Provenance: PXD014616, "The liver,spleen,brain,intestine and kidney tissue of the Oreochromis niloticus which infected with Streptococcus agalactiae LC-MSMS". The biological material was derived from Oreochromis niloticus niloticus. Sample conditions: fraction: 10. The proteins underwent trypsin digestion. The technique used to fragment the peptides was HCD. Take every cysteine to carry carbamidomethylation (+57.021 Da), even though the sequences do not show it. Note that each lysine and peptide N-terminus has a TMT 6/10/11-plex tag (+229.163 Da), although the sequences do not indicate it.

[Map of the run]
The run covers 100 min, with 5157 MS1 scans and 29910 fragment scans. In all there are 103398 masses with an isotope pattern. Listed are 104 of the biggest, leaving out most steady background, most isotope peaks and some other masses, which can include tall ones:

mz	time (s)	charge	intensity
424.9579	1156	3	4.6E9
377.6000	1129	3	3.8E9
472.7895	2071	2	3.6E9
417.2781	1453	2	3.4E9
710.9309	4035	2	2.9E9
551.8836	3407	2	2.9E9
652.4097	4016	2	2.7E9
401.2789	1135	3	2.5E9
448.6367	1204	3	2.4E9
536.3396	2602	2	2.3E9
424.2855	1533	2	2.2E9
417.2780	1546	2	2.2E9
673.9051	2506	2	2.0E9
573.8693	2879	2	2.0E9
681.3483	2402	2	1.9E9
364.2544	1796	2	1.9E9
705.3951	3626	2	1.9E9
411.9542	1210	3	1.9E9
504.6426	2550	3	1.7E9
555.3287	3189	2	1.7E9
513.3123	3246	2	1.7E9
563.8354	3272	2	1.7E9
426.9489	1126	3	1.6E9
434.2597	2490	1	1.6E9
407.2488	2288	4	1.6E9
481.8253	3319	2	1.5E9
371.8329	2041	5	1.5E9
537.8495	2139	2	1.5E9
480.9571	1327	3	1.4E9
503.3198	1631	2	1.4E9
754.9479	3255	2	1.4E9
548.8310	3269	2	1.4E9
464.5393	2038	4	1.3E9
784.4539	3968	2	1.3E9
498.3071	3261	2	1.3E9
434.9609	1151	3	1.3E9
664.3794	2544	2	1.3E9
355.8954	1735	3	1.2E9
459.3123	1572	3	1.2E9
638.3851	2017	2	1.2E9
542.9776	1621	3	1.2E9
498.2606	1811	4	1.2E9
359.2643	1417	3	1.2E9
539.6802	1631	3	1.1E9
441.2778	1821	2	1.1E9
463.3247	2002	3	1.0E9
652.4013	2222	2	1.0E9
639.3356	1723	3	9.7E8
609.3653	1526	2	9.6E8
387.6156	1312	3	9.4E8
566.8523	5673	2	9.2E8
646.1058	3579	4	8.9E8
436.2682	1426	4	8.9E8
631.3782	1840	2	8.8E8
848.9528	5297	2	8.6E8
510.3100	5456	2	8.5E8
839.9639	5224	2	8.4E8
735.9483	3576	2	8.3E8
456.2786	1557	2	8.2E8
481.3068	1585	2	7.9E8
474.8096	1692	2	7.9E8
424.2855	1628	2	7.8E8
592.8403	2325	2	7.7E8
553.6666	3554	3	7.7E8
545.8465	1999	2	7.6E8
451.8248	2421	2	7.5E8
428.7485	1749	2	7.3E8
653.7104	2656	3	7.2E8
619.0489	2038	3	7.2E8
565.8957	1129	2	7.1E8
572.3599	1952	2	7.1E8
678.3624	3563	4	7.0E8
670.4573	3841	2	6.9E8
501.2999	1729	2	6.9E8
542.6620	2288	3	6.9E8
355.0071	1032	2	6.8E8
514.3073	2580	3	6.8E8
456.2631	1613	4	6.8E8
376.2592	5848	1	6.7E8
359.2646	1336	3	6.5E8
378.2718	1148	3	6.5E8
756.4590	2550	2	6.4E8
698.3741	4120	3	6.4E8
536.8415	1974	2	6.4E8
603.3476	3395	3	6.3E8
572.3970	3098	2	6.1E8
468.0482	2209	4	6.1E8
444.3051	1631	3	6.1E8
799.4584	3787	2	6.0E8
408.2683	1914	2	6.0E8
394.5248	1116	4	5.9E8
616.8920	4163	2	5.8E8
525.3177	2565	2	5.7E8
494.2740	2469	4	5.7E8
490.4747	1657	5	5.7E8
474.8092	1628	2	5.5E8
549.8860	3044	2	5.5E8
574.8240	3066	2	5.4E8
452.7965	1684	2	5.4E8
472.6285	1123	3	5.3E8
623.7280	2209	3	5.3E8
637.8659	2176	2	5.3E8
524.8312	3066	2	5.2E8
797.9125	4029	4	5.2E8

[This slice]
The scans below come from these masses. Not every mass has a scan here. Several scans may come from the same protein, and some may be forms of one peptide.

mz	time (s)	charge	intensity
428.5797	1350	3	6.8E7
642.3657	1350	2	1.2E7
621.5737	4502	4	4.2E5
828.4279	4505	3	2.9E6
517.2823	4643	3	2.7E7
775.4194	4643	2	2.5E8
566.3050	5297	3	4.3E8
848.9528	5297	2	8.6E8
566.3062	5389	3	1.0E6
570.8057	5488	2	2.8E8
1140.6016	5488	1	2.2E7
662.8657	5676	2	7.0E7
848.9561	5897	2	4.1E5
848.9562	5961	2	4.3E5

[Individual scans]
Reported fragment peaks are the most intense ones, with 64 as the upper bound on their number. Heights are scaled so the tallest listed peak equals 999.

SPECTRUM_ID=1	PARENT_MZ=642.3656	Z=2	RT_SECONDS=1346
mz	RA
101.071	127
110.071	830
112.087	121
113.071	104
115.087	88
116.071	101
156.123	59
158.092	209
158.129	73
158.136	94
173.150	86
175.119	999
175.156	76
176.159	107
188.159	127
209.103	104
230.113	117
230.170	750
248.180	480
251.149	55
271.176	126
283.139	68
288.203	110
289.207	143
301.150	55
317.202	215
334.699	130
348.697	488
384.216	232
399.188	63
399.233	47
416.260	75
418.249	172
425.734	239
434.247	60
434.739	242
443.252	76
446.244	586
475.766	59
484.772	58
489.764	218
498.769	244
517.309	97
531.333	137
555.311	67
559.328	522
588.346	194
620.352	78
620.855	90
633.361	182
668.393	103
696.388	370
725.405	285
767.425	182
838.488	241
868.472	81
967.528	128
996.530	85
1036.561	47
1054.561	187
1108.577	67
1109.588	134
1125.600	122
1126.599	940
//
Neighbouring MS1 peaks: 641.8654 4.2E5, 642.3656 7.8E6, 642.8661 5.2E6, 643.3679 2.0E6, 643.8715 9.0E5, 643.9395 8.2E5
Candidates, best first:
1) SELHATQLR: 0.99
What each peak is: 101.071 = imm Q; 110.071 = imm H; 112.087 = imm R-NH3; 158.092 = y_1-NH3; 175.119 = y_1; 209.103 = int(HA); 230.113 = int(TQ); 230.170 = cleaved tag; 251.149 = int(LH); 271.176 = y_2-NH3; 283.139 = int(ATQ-H2O); 288.203 = y_2; 289.207 = a_1; 301.150 = int(ATQ); 317.202 = b_1; 348.697 = b_4 2+; 384.216 = b_5 2+; 399.233 = y_3-NH3; 416.260 = y_3; 418.249 = a_2; 425.734 = b_6-H2O 2+; 434.739 = b_6 2+; 446.244 = b_2; 489.764 = b_7-H2O 2+; 498.769 = b_7 2+; 517.309 = y_4; 531.333 = a_3; 555.311 = b_8 2+; 559.328 = b_3; 588.346 = y_5; 633.361 = prec-H2O 2+; 668.393 = a_4; 696.388 = b_4; 725.405 = y_6; 767.425 = b_5; 838.488 = y_7; 868.472 = b_6; 967.528 = y_8; 996.530 = b_7

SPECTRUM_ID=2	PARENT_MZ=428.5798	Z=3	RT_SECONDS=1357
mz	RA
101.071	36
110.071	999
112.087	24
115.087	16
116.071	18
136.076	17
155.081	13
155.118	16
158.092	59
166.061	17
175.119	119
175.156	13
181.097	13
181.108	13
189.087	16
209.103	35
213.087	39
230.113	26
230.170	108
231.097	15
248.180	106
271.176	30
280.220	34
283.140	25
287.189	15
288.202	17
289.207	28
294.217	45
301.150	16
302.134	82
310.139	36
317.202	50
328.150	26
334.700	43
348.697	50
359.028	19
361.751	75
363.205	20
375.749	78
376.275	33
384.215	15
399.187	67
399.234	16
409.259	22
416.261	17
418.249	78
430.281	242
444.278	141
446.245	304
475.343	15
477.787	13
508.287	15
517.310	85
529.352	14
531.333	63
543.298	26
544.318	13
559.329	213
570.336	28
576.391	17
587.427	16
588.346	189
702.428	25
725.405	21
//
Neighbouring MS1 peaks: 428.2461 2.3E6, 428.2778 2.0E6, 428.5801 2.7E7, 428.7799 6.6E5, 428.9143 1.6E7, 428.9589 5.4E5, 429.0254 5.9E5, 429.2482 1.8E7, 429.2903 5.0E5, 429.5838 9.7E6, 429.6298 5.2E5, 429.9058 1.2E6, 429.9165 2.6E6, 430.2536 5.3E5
The same neutral mass as scan 1, in a different charge state and at about the same time. Shared peaks include that scan's b_4 2+, b_5 2+, y_1, y_2, y_3, y_4, y_5 and y_6.
Candidates, best first:
1) SELHATQLR: 0.99
What each peak is: 101.071 = imm Q; 110.071 = imm H; 112.087 = imm R-NH3; 158.092 = y_1-NH3; 175.119 = y_1; 181.108 = int(HA-CO); 209.103 = int(HA); 230.113 = int(TQ); 230.170 = cleaved tag; 271.176 = y_2-NH3; 283.140 = int(ATQ-H2O); 288.202 = y_2; 289.207 = a_1; 301.150 = int(ATQ); 317.202 = b_1; 348.697 = b_4 2+; 363.205 = y_6 2+; 384.215 = b_5 2+; 399.234 = y_3-NH3; 416.261 = y_3; 418.249 = a_2; 446.245 = b_2; 517.310 = y_4; 531.333 = a_3; 559.329 = b_3; 570.336 = y_5-H2O; 588.346 = y_5; 725.405 = y_6

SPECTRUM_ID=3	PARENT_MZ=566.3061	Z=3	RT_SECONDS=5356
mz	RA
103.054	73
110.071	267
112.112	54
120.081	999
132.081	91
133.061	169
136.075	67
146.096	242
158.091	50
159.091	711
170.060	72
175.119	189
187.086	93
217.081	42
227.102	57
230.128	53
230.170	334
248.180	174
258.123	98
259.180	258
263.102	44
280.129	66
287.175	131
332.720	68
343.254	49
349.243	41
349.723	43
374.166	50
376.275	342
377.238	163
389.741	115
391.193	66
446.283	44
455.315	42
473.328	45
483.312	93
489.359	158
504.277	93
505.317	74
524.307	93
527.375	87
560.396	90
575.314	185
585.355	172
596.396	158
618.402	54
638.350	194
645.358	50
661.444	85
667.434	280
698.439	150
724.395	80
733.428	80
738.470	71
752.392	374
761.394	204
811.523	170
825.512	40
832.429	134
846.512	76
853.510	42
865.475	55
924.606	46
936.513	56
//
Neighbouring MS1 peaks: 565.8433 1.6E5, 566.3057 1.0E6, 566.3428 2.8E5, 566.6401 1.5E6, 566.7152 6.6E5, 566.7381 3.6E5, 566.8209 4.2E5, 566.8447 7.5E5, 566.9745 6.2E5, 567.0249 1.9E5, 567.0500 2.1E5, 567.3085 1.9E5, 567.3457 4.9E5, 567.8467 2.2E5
Candidates, best first:
1) FFNNLAWALSER: 0.99
What each peak is: 120.081 = imm F; 158.091 = y_1-NH3; 159.091 = imm W; 175.119 = y_1; 217.081 = int(SE); 230.128 = int(AW-CO); 230.170 = cleaved tag; 258.123 = int(AW); 349.243 = a_1; 374.166 = y_3-NH3; 377.238 = b_1; 391.193 = y_3; 504.277 = y_4; 524.307 = b_2; 575.314 = y_5; 638.350 = b_3; 724.395 = a_4; 752.392 = b_4; 761.394 = y_6; 832.429 = y_7; 865.475 = b_5; 936.513 = b_6

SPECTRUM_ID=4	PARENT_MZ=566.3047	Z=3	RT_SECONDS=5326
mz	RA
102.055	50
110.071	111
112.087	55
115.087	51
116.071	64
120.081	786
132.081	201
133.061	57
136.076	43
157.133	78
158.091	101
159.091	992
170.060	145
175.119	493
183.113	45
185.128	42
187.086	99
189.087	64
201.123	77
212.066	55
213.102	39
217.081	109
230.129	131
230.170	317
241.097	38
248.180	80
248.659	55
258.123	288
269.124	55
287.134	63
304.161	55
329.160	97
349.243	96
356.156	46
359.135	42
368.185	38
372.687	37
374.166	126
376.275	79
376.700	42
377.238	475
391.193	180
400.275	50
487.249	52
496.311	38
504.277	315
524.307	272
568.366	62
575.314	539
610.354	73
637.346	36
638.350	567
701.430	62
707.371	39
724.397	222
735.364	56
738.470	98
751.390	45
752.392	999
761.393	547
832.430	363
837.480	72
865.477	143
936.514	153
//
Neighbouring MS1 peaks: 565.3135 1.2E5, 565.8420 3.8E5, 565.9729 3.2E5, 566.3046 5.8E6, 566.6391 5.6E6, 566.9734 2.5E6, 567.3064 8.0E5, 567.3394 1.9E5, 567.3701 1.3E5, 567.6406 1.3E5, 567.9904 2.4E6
Same precursor as scan 3. The peaks in common include that scan's b_5, b_6, y_1, y_3, y_4, y_5, y_6 and y_7.
Candidates, best first:
1) FFNNLAWALSER: 0.99
What each peak is: 102.055 = imm E; 112.087 = imm R-NH3; 120.081 = imm F; 157.133 = int(LA-CO); 158.091 = y_1-NH3; 159.091 = imm W; 175.119 = y_1; 183.113 = int(LS-H2O); 185.128 = int(LA); 189.087 = int(SE-CO); 201.123 = int(LS); 217.081 = int(SE); 230.129 = int(AW-CO); 230.170 = cleaved tag; 258.123 = int(AW); 287.134 = y_2-NH3; 304.161 = y_2; 329.160 = int(AWA); 349.243 = a_1; 372.687 = y_6-NH3 2+; 374.166 = y_3-NH3; 377.238 = b_1; 391.193 = y_3; 487.249 = y_4-NH3; 496.311 = a_2; 504.277 = y_4; 524.307 = b_2; 575.314 = y_5; 610.354 = a_3; 638.350 = b_3; 724.397 = a_4; 735.364 = b_4-NH3; 752.392 = b_4; 761.393 = y_6; 832.430 = y_7; 837.480 = a_5; 865.477 = b_5; 936.514 = b_6

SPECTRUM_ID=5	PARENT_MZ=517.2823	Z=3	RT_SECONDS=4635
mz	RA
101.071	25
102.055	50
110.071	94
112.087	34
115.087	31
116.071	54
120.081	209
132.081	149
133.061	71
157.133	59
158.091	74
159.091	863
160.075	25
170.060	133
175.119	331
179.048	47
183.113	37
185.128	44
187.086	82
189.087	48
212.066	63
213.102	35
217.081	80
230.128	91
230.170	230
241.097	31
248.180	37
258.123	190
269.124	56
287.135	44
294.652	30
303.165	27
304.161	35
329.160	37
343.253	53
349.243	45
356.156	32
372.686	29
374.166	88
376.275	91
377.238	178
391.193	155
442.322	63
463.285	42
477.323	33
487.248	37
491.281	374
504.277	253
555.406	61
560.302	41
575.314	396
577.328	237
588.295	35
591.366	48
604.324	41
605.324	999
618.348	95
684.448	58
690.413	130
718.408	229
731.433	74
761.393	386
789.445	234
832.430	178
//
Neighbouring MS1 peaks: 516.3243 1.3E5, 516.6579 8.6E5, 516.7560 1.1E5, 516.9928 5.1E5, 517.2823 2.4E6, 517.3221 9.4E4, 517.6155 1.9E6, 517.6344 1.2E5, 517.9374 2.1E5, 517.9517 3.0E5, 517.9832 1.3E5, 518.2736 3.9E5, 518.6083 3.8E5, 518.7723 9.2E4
Against scan 4, this peptide measures about 147.07 Da lighter. Recurring here: scan 4's b_1, y_1, y_2, y_3, y_4, y_5, y_6 and y_7. Shifted by that mass: scan 4's b_3 to 491.281 (b_2 here), b_4 to 605.324 (b_3 here), b_5 to 718.408 (b_4 here), b_6 to 789.445 (b_5 here).
Candidates, best first:
1) FNNLAWALSER: 0.99
What each peak is: 102.055 = imm E; 112.087 = imm R-NH3; 120.081 = imm F; 157.133 = int(LA-CO); 158.091 = y_1-NH3; 159.091 = imm W; 175.119 = y_1; 185.128 = int(LA); 189.087 = int(SE-CO); 217.081 = int(SE); 230.128 = int(AW-CO); 230.170 = cleaved tag; 258.123 = int(AW); 287.135 = y_2-NH3; 304.161 = y_2; 329.160 = int(AWA); 349.243 = a_1; 372.686 = y_6-NH3 2+; 374.166 = y_3-NH3; 377.238 = b_1; 391.193 = y_3; 463.285 = a_2; 487.248 = y_4-NH3; 491.281 = b_2; 504.277 = y_4; 575.314 = y_5; 577.328 = a_3; 588.295 = b_3-NH3; 605.324 = b_3; 690.413 = a_4; 718.408 = b_4; 761.393 = y_6; 789.445 = b_5; 832.430 = y_7

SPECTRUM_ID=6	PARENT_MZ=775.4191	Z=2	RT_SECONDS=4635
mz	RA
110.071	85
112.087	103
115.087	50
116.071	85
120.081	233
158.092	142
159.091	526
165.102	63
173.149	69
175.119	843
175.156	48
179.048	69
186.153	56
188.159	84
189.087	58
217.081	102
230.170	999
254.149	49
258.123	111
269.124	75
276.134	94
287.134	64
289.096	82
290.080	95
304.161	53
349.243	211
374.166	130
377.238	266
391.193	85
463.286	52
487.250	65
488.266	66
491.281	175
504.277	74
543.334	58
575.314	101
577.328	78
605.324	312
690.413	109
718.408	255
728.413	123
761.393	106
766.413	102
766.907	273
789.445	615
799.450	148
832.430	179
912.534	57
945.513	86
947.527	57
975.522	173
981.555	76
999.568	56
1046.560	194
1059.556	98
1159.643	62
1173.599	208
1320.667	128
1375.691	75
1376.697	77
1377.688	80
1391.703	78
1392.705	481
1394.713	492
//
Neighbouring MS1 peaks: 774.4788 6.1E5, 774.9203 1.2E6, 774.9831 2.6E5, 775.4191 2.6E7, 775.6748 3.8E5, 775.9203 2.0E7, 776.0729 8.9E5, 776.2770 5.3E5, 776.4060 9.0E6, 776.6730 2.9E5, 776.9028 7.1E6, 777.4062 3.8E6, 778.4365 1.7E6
The same neutral mass as scan 5, at another charge and at about the same time. Shared peaks include scan 5's b_5, y_1, y_2, y_3, y_4, y_5, y_6 and y_7.
Candidates, best first:
1) FNNLAWALSER: 0.99
What each peak is: 112.087 = imm R-NH3; 120.081 = imm F; 158.092 = y_1-NH3; 159.091 = imm W; 175.119 = y_1; 189.087 = int(SE-CO); 217.081 = int(SE); 230.170 = cleaved tag; 258.123 = int(AW); 287.134 = y_2-NH3; 304.161 = y_2; 349.243 = a_1; 374.166 = y_3-NH3; 377.238 = b_1; 391.193 = y_3; 463.286 = a_2; 487.250 = y_4-NH3; 491.281 = b_2; 504.277 = y_4; 575.314 = y_5; 577.328 = a_3; 605.324 = b_3; 690.413 = a_4; 718.408 = b_4; 761.393 = y_6; 766.413 = prec-H2O 2+; 766.907 = prec-NH3 2+; 789.445 = b_5; 832.430 = y_7; 945.513 = y_8; 947.527 = a_6; 975.522 = b_6; 1046.560 = b_7; 1059.556 = y_9; 1159.643 = b_8; 1173.599 = y_10

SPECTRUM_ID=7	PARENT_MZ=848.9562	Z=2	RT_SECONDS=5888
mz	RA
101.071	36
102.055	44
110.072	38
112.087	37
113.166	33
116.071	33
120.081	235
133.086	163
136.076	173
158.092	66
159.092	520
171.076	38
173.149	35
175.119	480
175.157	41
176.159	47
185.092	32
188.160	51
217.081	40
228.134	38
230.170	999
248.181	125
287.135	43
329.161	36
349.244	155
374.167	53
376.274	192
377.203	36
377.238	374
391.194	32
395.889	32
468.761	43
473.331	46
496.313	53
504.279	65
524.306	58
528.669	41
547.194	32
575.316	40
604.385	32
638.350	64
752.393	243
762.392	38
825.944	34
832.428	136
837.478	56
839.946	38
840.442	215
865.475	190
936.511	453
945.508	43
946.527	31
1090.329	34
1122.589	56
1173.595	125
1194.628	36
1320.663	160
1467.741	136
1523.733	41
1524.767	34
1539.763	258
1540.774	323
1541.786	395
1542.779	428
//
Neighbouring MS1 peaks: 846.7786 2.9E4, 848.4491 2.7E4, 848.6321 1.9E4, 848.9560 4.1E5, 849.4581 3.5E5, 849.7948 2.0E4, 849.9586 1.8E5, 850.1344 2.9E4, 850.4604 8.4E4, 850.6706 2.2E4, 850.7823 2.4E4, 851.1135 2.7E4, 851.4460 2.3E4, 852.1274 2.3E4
The same neutral mass as scan 3, at another charge, but 9 min later. The peaks in common include that scan's b_4, b_5, b_6, y_1, y_3, y_4, y_5 and y_7.
Candidates, best first:
1) FFNNLAWALSER: 0.99
What each peak is: 102.055 = imm E; 112.087 = imm R-NH3; 120.081 = imm F; 158.092 = y_1-NH3; 159.092 = imm W; 175.119 = y_1; 217.081 = int(SE); 228.134 = int(NL); 230.170 = cleaved tag; 287.135 = y_2-NH3; 329.161 = int(AWA); 349.244 = a_1; 374.167 = y_3-NH3; 377.238 = b_1; 391.194 = y_3; 496.313 = a_2; 504.279 = y_4; 524.306 = b_2; 575.316 = y_5; 638.350 = b_3; 752.393 = b_4; 832.428 = y_7; 837.478 = a_5; 839.946 = prec-H2O 2+; 840.442 = prec-NH3 2+; 865.475 = b_5; 936.511 = b_6; 945.508 = y_8; 1122.589 = b_7; 1173.595 = y_10; 1320.663 = y_11

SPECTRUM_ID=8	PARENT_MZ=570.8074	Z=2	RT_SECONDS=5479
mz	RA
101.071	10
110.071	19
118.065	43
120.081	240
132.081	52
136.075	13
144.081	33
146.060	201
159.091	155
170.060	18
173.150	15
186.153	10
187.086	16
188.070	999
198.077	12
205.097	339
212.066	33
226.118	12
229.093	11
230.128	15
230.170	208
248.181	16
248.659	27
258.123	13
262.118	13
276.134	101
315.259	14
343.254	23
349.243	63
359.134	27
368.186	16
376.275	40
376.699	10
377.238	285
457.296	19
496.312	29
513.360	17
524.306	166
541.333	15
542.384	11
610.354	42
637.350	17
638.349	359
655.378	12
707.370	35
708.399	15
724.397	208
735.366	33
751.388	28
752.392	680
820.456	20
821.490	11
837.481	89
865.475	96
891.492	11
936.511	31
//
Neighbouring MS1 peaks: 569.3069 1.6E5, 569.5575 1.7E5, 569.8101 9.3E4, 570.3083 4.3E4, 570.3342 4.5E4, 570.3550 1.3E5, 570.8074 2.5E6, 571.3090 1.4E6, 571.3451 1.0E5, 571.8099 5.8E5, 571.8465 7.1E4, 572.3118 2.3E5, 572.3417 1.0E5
Against scan 4, the neutral mass is about 556.29 Da lighter. Shared peaks include scan 4's b_1, b_2, b_3, b_4, b_5 and b_6. Shifted by that mass: that scan's y_6 to 205.097 (y_1 here), y_7 to 276.134 (y_2 here).
Candidates, best first:
1) FFNNLAW: 0.99
What each peak is: 120.081 = imm F; 159.091 = imm W; 187.086 = y_1-H2O; 205.097 = y_1; 229.093 = int(NN); 230.170 = cleaved tag; 258.123 = y_2-H2O; 262.118 = int(FN); 276.134 = y_2; 349.243 = a_1; 377.238 = b_1; 496.312 = a_2; 524.306 = b_2; 610.354 = a_3; 638.349 = b_3; 724.397 = a_4; 735.366 = b_4-NH3; 752.392 = b_4; 837.481 = a_5; 865.475 = b_5; 936.511 = b_6

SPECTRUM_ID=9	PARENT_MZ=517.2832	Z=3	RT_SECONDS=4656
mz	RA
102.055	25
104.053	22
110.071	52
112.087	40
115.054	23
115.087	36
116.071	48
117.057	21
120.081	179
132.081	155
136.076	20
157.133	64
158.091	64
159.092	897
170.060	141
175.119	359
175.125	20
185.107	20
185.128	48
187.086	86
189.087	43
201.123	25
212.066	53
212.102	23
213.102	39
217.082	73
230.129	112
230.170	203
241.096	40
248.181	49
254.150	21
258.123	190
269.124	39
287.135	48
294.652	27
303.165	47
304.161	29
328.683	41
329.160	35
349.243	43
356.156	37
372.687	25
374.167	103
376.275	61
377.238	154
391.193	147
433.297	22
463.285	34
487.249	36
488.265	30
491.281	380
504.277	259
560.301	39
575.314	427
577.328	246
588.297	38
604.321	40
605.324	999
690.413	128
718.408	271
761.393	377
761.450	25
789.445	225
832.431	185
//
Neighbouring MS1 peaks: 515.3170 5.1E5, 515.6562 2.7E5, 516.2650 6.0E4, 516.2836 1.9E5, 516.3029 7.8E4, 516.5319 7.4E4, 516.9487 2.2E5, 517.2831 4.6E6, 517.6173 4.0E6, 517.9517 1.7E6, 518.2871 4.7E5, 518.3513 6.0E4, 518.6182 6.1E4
The same precursor as scan 5 and at about the same time. Recurring here: scan 5's b_5, y_1, y_2, y_3, y_4, y_5, y_6 and y_7.
Candidates, best first:
1) FNNLAWALSER: 0.99
What each peak is: 102.055 = imm E; 112.087 = imm R-NH3; 120.081 = imm F; 157.133 = int(LA-CO); 158.091 = y_1-NH3; 159.092 = imm W; 175.119 = y_1; 185.128 = int(LA); 189.087 = int(SE-CO); 201.123 = int(LS); 217.082 = int(SE); 230.129 = int(AW-CO); 230.170 = cleaved tag; 258.123 = int(AW); 287.135 = y_2-NH3; 304.161 = y_2; 329.160 = int(AWA); 349.243 = a_1; 372.687 = y_6-NH3 2+; 374.167 = y_3-NH3; 377.238 = b_1; 391.193 = y_3; 463.285 = a_2; 487.249 = y_4-NH3; 491.281 = b_2; 504.277 = y_4; 575.314 = y_5; 577.328 = a_3; 588.297 = b_3-NH3; 605.324 = b_3; 690.413 = a_4; 718.408 = b_4; 761.393 = y_6; 761.450 = a_5; 789.445 = b_5; 832.431 = y_7

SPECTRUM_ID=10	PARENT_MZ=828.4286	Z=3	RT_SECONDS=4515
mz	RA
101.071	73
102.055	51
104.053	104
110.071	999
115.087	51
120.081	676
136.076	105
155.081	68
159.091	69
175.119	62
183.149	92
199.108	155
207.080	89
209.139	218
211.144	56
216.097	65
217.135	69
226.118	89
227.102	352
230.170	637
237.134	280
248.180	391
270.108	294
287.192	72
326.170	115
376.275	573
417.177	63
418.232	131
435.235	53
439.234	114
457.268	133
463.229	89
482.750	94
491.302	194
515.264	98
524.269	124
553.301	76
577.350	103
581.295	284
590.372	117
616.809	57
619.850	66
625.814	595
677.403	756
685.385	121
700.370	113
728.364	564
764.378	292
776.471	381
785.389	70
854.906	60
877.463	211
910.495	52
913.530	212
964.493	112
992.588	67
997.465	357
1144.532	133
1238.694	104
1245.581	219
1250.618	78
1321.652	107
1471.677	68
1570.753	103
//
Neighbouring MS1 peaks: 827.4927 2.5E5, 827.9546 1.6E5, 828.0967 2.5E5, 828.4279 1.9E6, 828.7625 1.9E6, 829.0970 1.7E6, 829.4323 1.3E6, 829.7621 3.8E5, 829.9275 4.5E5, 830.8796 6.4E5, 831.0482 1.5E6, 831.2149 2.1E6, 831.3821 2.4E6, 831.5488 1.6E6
Candidates, best first:
1) GMYFPGDFTPEVHVSVDK: 0.99
What each peak is: 102.055 = imm E; 104.053 = imm M; 110.071 = imm H; 120.081 = imm F; 136.076 = imm Y; 155.081 = int(PG); 199.108 = int(TP); 209.139 = int(VH-CO); 227.102 = int(PE); 230.170 = cleaved tag; 237.134 = int(VH); 270.108 = int(PGD); 287.192 = b_1; 326.170 = int(PEV); 376.275 = y_1; 417.177 = int(FPGD); 418.232 = b_2; 457.268 = y_6 2+; 463.229 = int(PEVH); 491.302 = y_2; 553.301 = a_3; 581.295 = b_3; 590.372 = y_3; 619.850 = y_9 2+; 677.403 = y_4; 700.370 = a_4; 728.364 = b_4; 776.471 = y_5; 913.530 = y_6; 997.465 = b_7; 1144.532 = b_8; 1238.694 = y_9; 1245.581 = b_9; 1471.677 = b_11; 1570.753 = b_12

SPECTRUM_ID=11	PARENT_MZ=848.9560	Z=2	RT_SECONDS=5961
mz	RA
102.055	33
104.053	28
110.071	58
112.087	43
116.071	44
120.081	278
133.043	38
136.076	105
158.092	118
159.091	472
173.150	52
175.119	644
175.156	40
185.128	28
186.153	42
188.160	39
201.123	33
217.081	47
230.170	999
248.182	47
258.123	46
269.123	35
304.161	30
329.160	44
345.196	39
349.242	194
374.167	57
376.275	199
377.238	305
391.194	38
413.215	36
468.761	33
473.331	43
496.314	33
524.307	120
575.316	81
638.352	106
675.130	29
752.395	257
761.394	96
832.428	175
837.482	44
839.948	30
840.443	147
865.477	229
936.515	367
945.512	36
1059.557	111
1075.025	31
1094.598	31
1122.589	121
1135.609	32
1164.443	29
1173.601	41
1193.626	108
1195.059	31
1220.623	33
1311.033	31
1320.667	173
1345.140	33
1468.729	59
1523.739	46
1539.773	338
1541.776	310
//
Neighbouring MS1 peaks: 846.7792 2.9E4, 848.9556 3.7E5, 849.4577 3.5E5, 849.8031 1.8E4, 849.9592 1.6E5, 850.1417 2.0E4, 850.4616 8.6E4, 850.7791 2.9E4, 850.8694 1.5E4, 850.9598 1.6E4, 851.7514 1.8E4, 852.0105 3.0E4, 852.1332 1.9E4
The same precursor as scan 7. Recurring here: that scan's b_7, y_1, y_3, y_5, y_7, y_8, y_10 and y_11.
Candidates, best first:
1) FFNNLAWALSER: 0.99
What each peak is: 102.055 = imm E; 112.087 = imm R-NH3; 120.081 = imm F; 158.092 = y_1-NH3; 159.091 = imm W; 175.119 = y_1; 185.128 = int(LA); 201.123 = int(LS); 217.081 = int(SE); 230.170 = cleaved tag; 258.123 = int(AW); 304.161 = y_2; 329.160 = int(AWA); 349.242 = a_1; 374.167 = y_3-NH3; 377.238 = b_1; 391.194 = y_3; 413.215 = int(NNLA); 496.314 = a_2; 524.307 = b_2; 575.316 = y_5; 638.352 = b_3; 752.395 = b_4; 761.394 = y_6; 832.428 = y_7; 837.482 = a_5; 839.948 = prec-H2O 2+; 840.443 = prec-NH3 2+; 865.477 = b_5; 936.515 = b_6; 945.512 = y_8; 1059.557 = y_9; 1094.598 = a_7; 1122.589 = b_7; 1173.601 = y_10; 1193.626 = b_8; 1320.667 = y_11

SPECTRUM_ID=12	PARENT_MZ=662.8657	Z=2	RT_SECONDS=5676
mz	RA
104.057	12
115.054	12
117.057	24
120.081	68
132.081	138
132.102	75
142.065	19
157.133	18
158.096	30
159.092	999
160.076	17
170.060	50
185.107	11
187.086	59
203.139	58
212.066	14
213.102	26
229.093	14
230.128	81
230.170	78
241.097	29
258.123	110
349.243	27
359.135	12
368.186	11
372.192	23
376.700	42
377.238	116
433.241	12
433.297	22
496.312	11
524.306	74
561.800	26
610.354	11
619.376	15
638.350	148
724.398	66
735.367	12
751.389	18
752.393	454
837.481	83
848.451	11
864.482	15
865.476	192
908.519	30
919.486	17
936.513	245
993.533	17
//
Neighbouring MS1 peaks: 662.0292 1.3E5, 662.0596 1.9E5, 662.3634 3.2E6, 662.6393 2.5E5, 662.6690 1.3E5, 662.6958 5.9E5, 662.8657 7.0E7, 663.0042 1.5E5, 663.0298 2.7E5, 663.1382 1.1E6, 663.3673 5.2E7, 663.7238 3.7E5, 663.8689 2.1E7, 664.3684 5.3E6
Against scan 8, the neutral mass is about 184.12 Da heavier. Shared peaks include that scan's b_1, b_2, b_3, b_4, b_5 and b_6.
Candidates, best first:
1) FFNNLAWAL: 0.99
What each peak is: 120.081 = imm F; 132.102 = y_1; 159.092 = imm W; 203.139 = y_2; 229.093 = int(NN); 230.128 = int(AW-CO); 230.170 = cleaved tag; 258.123 = int(AW); 349.243 = a_1; 377.238 = b_1; 496.312 = a_2; 524.306 = b_2; 610.354 = a_3; 638.350 = b_3; 724.398 = a_4; 735.367 = b_4-NH3; 752.393 = b_4; 837.481 = a_5; 848.451 = b_5-NH3; 865.476 = b_5; 908.519 = a_6; 919.486 = b_6-NH3; 936.513 = b_6

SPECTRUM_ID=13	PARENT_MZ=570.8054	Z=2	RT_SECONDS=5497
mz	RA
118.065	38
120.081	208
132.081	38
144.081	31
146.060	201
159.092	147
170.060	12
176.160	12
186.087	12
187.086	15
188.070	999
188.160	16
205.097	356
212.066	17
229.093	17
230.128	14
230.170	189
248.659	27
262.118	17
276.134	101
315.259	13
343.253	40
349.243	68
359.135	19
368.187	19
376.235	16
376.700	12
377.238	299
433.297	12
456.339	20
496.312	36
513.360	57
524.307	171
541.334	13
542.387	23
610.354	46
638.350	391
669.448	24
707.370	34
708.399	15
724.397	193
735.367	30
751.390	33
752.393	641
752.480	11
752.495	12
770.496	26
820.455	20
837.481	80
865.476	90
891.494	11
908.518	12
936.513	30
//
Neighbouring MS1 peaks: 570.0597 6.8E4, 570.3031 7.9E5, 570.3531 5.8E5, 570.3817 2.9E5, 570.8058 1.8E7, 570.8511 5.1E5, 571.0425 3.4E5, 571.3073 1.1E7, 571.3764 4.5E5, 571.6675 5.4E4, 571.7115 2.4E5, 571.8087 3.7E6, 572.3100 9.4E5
Same precursor as scan 8 and at about the same time. Recurring here: that scan's b_1, b_2, b_3, b_4, b_5, b_6, y_1 and y_2.
Candidates, best first:
1) FFNNLAW: 0.99
What each peak is: 120.081 = imm F; 159.092 = imm W; 187.086 = y_1-H2O; 205.097 = y_1; 229.093 = int(NN); 230.170 = cleaved tag; 262.118 = int(FN); 276.134 = y_2; 349.243 = a_1; 377.238 = b_1; 496.312 = a_2; 524.307 = b_2; 610.354 = a_3; 638.350 = b_3; 724.397 = a_4; 735.367 = b_4-NH3; 752.393 = b_4; 837.481 = a_5; 865.476 = b_5; 908.518 = a_6; 936.513 = b_6

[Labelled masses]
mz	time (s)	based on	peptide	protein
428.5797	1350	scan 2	SELHATQLR	Hemoglobin subunit alpha-B (A0A669CMU2) (or a close relative)
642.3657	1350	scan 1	SELHATQLR	Hemoglobin subunit alpha-B (A0A669CMU2) (or a close relative)
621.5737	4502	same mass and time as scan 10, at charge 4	GMYFPGDFTPEVHVSVDK	Hemoglobin subunit alpha-B (A0A669CMU2) (or a close relative)
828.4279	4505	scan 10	GMYFPGDFTPEVHVSVDK	Hemoglobin subunit alpha-B (A0A669CMU2) (or a close relative)
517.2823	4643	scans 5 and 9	FNNLAWALSER	Hemoglobin subunit alpha-B (A0A669CMU2) (or a close relative)
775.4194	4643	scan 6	FNNLAWALSER	Hemoglobin subunit alpha-B (A0A669CMU2) (or a close relative)
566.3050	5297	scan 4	FFNNLAWALSER	Hemoglobin subunit alpha-B (A0A669CMU2) (or a close relative)
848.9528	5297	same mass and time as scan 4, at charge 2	FFNNLAWALSER	Hemoglobin subunit alpha-B (A0A669CMU2) (or a close relative)
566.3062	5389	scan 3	FFNNLAWALSER	Hemoglobin subunit alpha-B (A0A669CMU2) (or a close relative)
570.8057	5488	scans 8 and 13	FFNNLAW	Hemoglobin subunit alpha-B (A0A669CMU2) (or a close relative)
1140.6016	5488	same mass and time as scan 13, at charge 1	FFNNLAW	Hemoglobin subunit alpha-B (A0A669CMU2) (or a close relative)
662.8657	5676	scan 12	FFNNLAWAL	Hemoglobin subunit alpha-B (A0A669CMU2) (or a close relative)
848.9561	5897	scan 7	FFNNLAWALSER	Hemoglobin subunit alpha-B (A0A669CMU2) (or a close relative)
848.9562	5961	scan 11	FFNNLAWALSER	Hemoglobin subunit alpha-B (A0A669CMU2) (or a close relative)

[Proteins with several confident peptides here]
- Scans 1, 2, 3, 4, 5, 6, 7, 8, 9, 10, 11, 12 and 13: 6 peptides of Hemoglobin subunit alpha-B (LOC109201896, A0A669CMU2). These scans cover residues 212-220 and 238-267 of its 269 residues.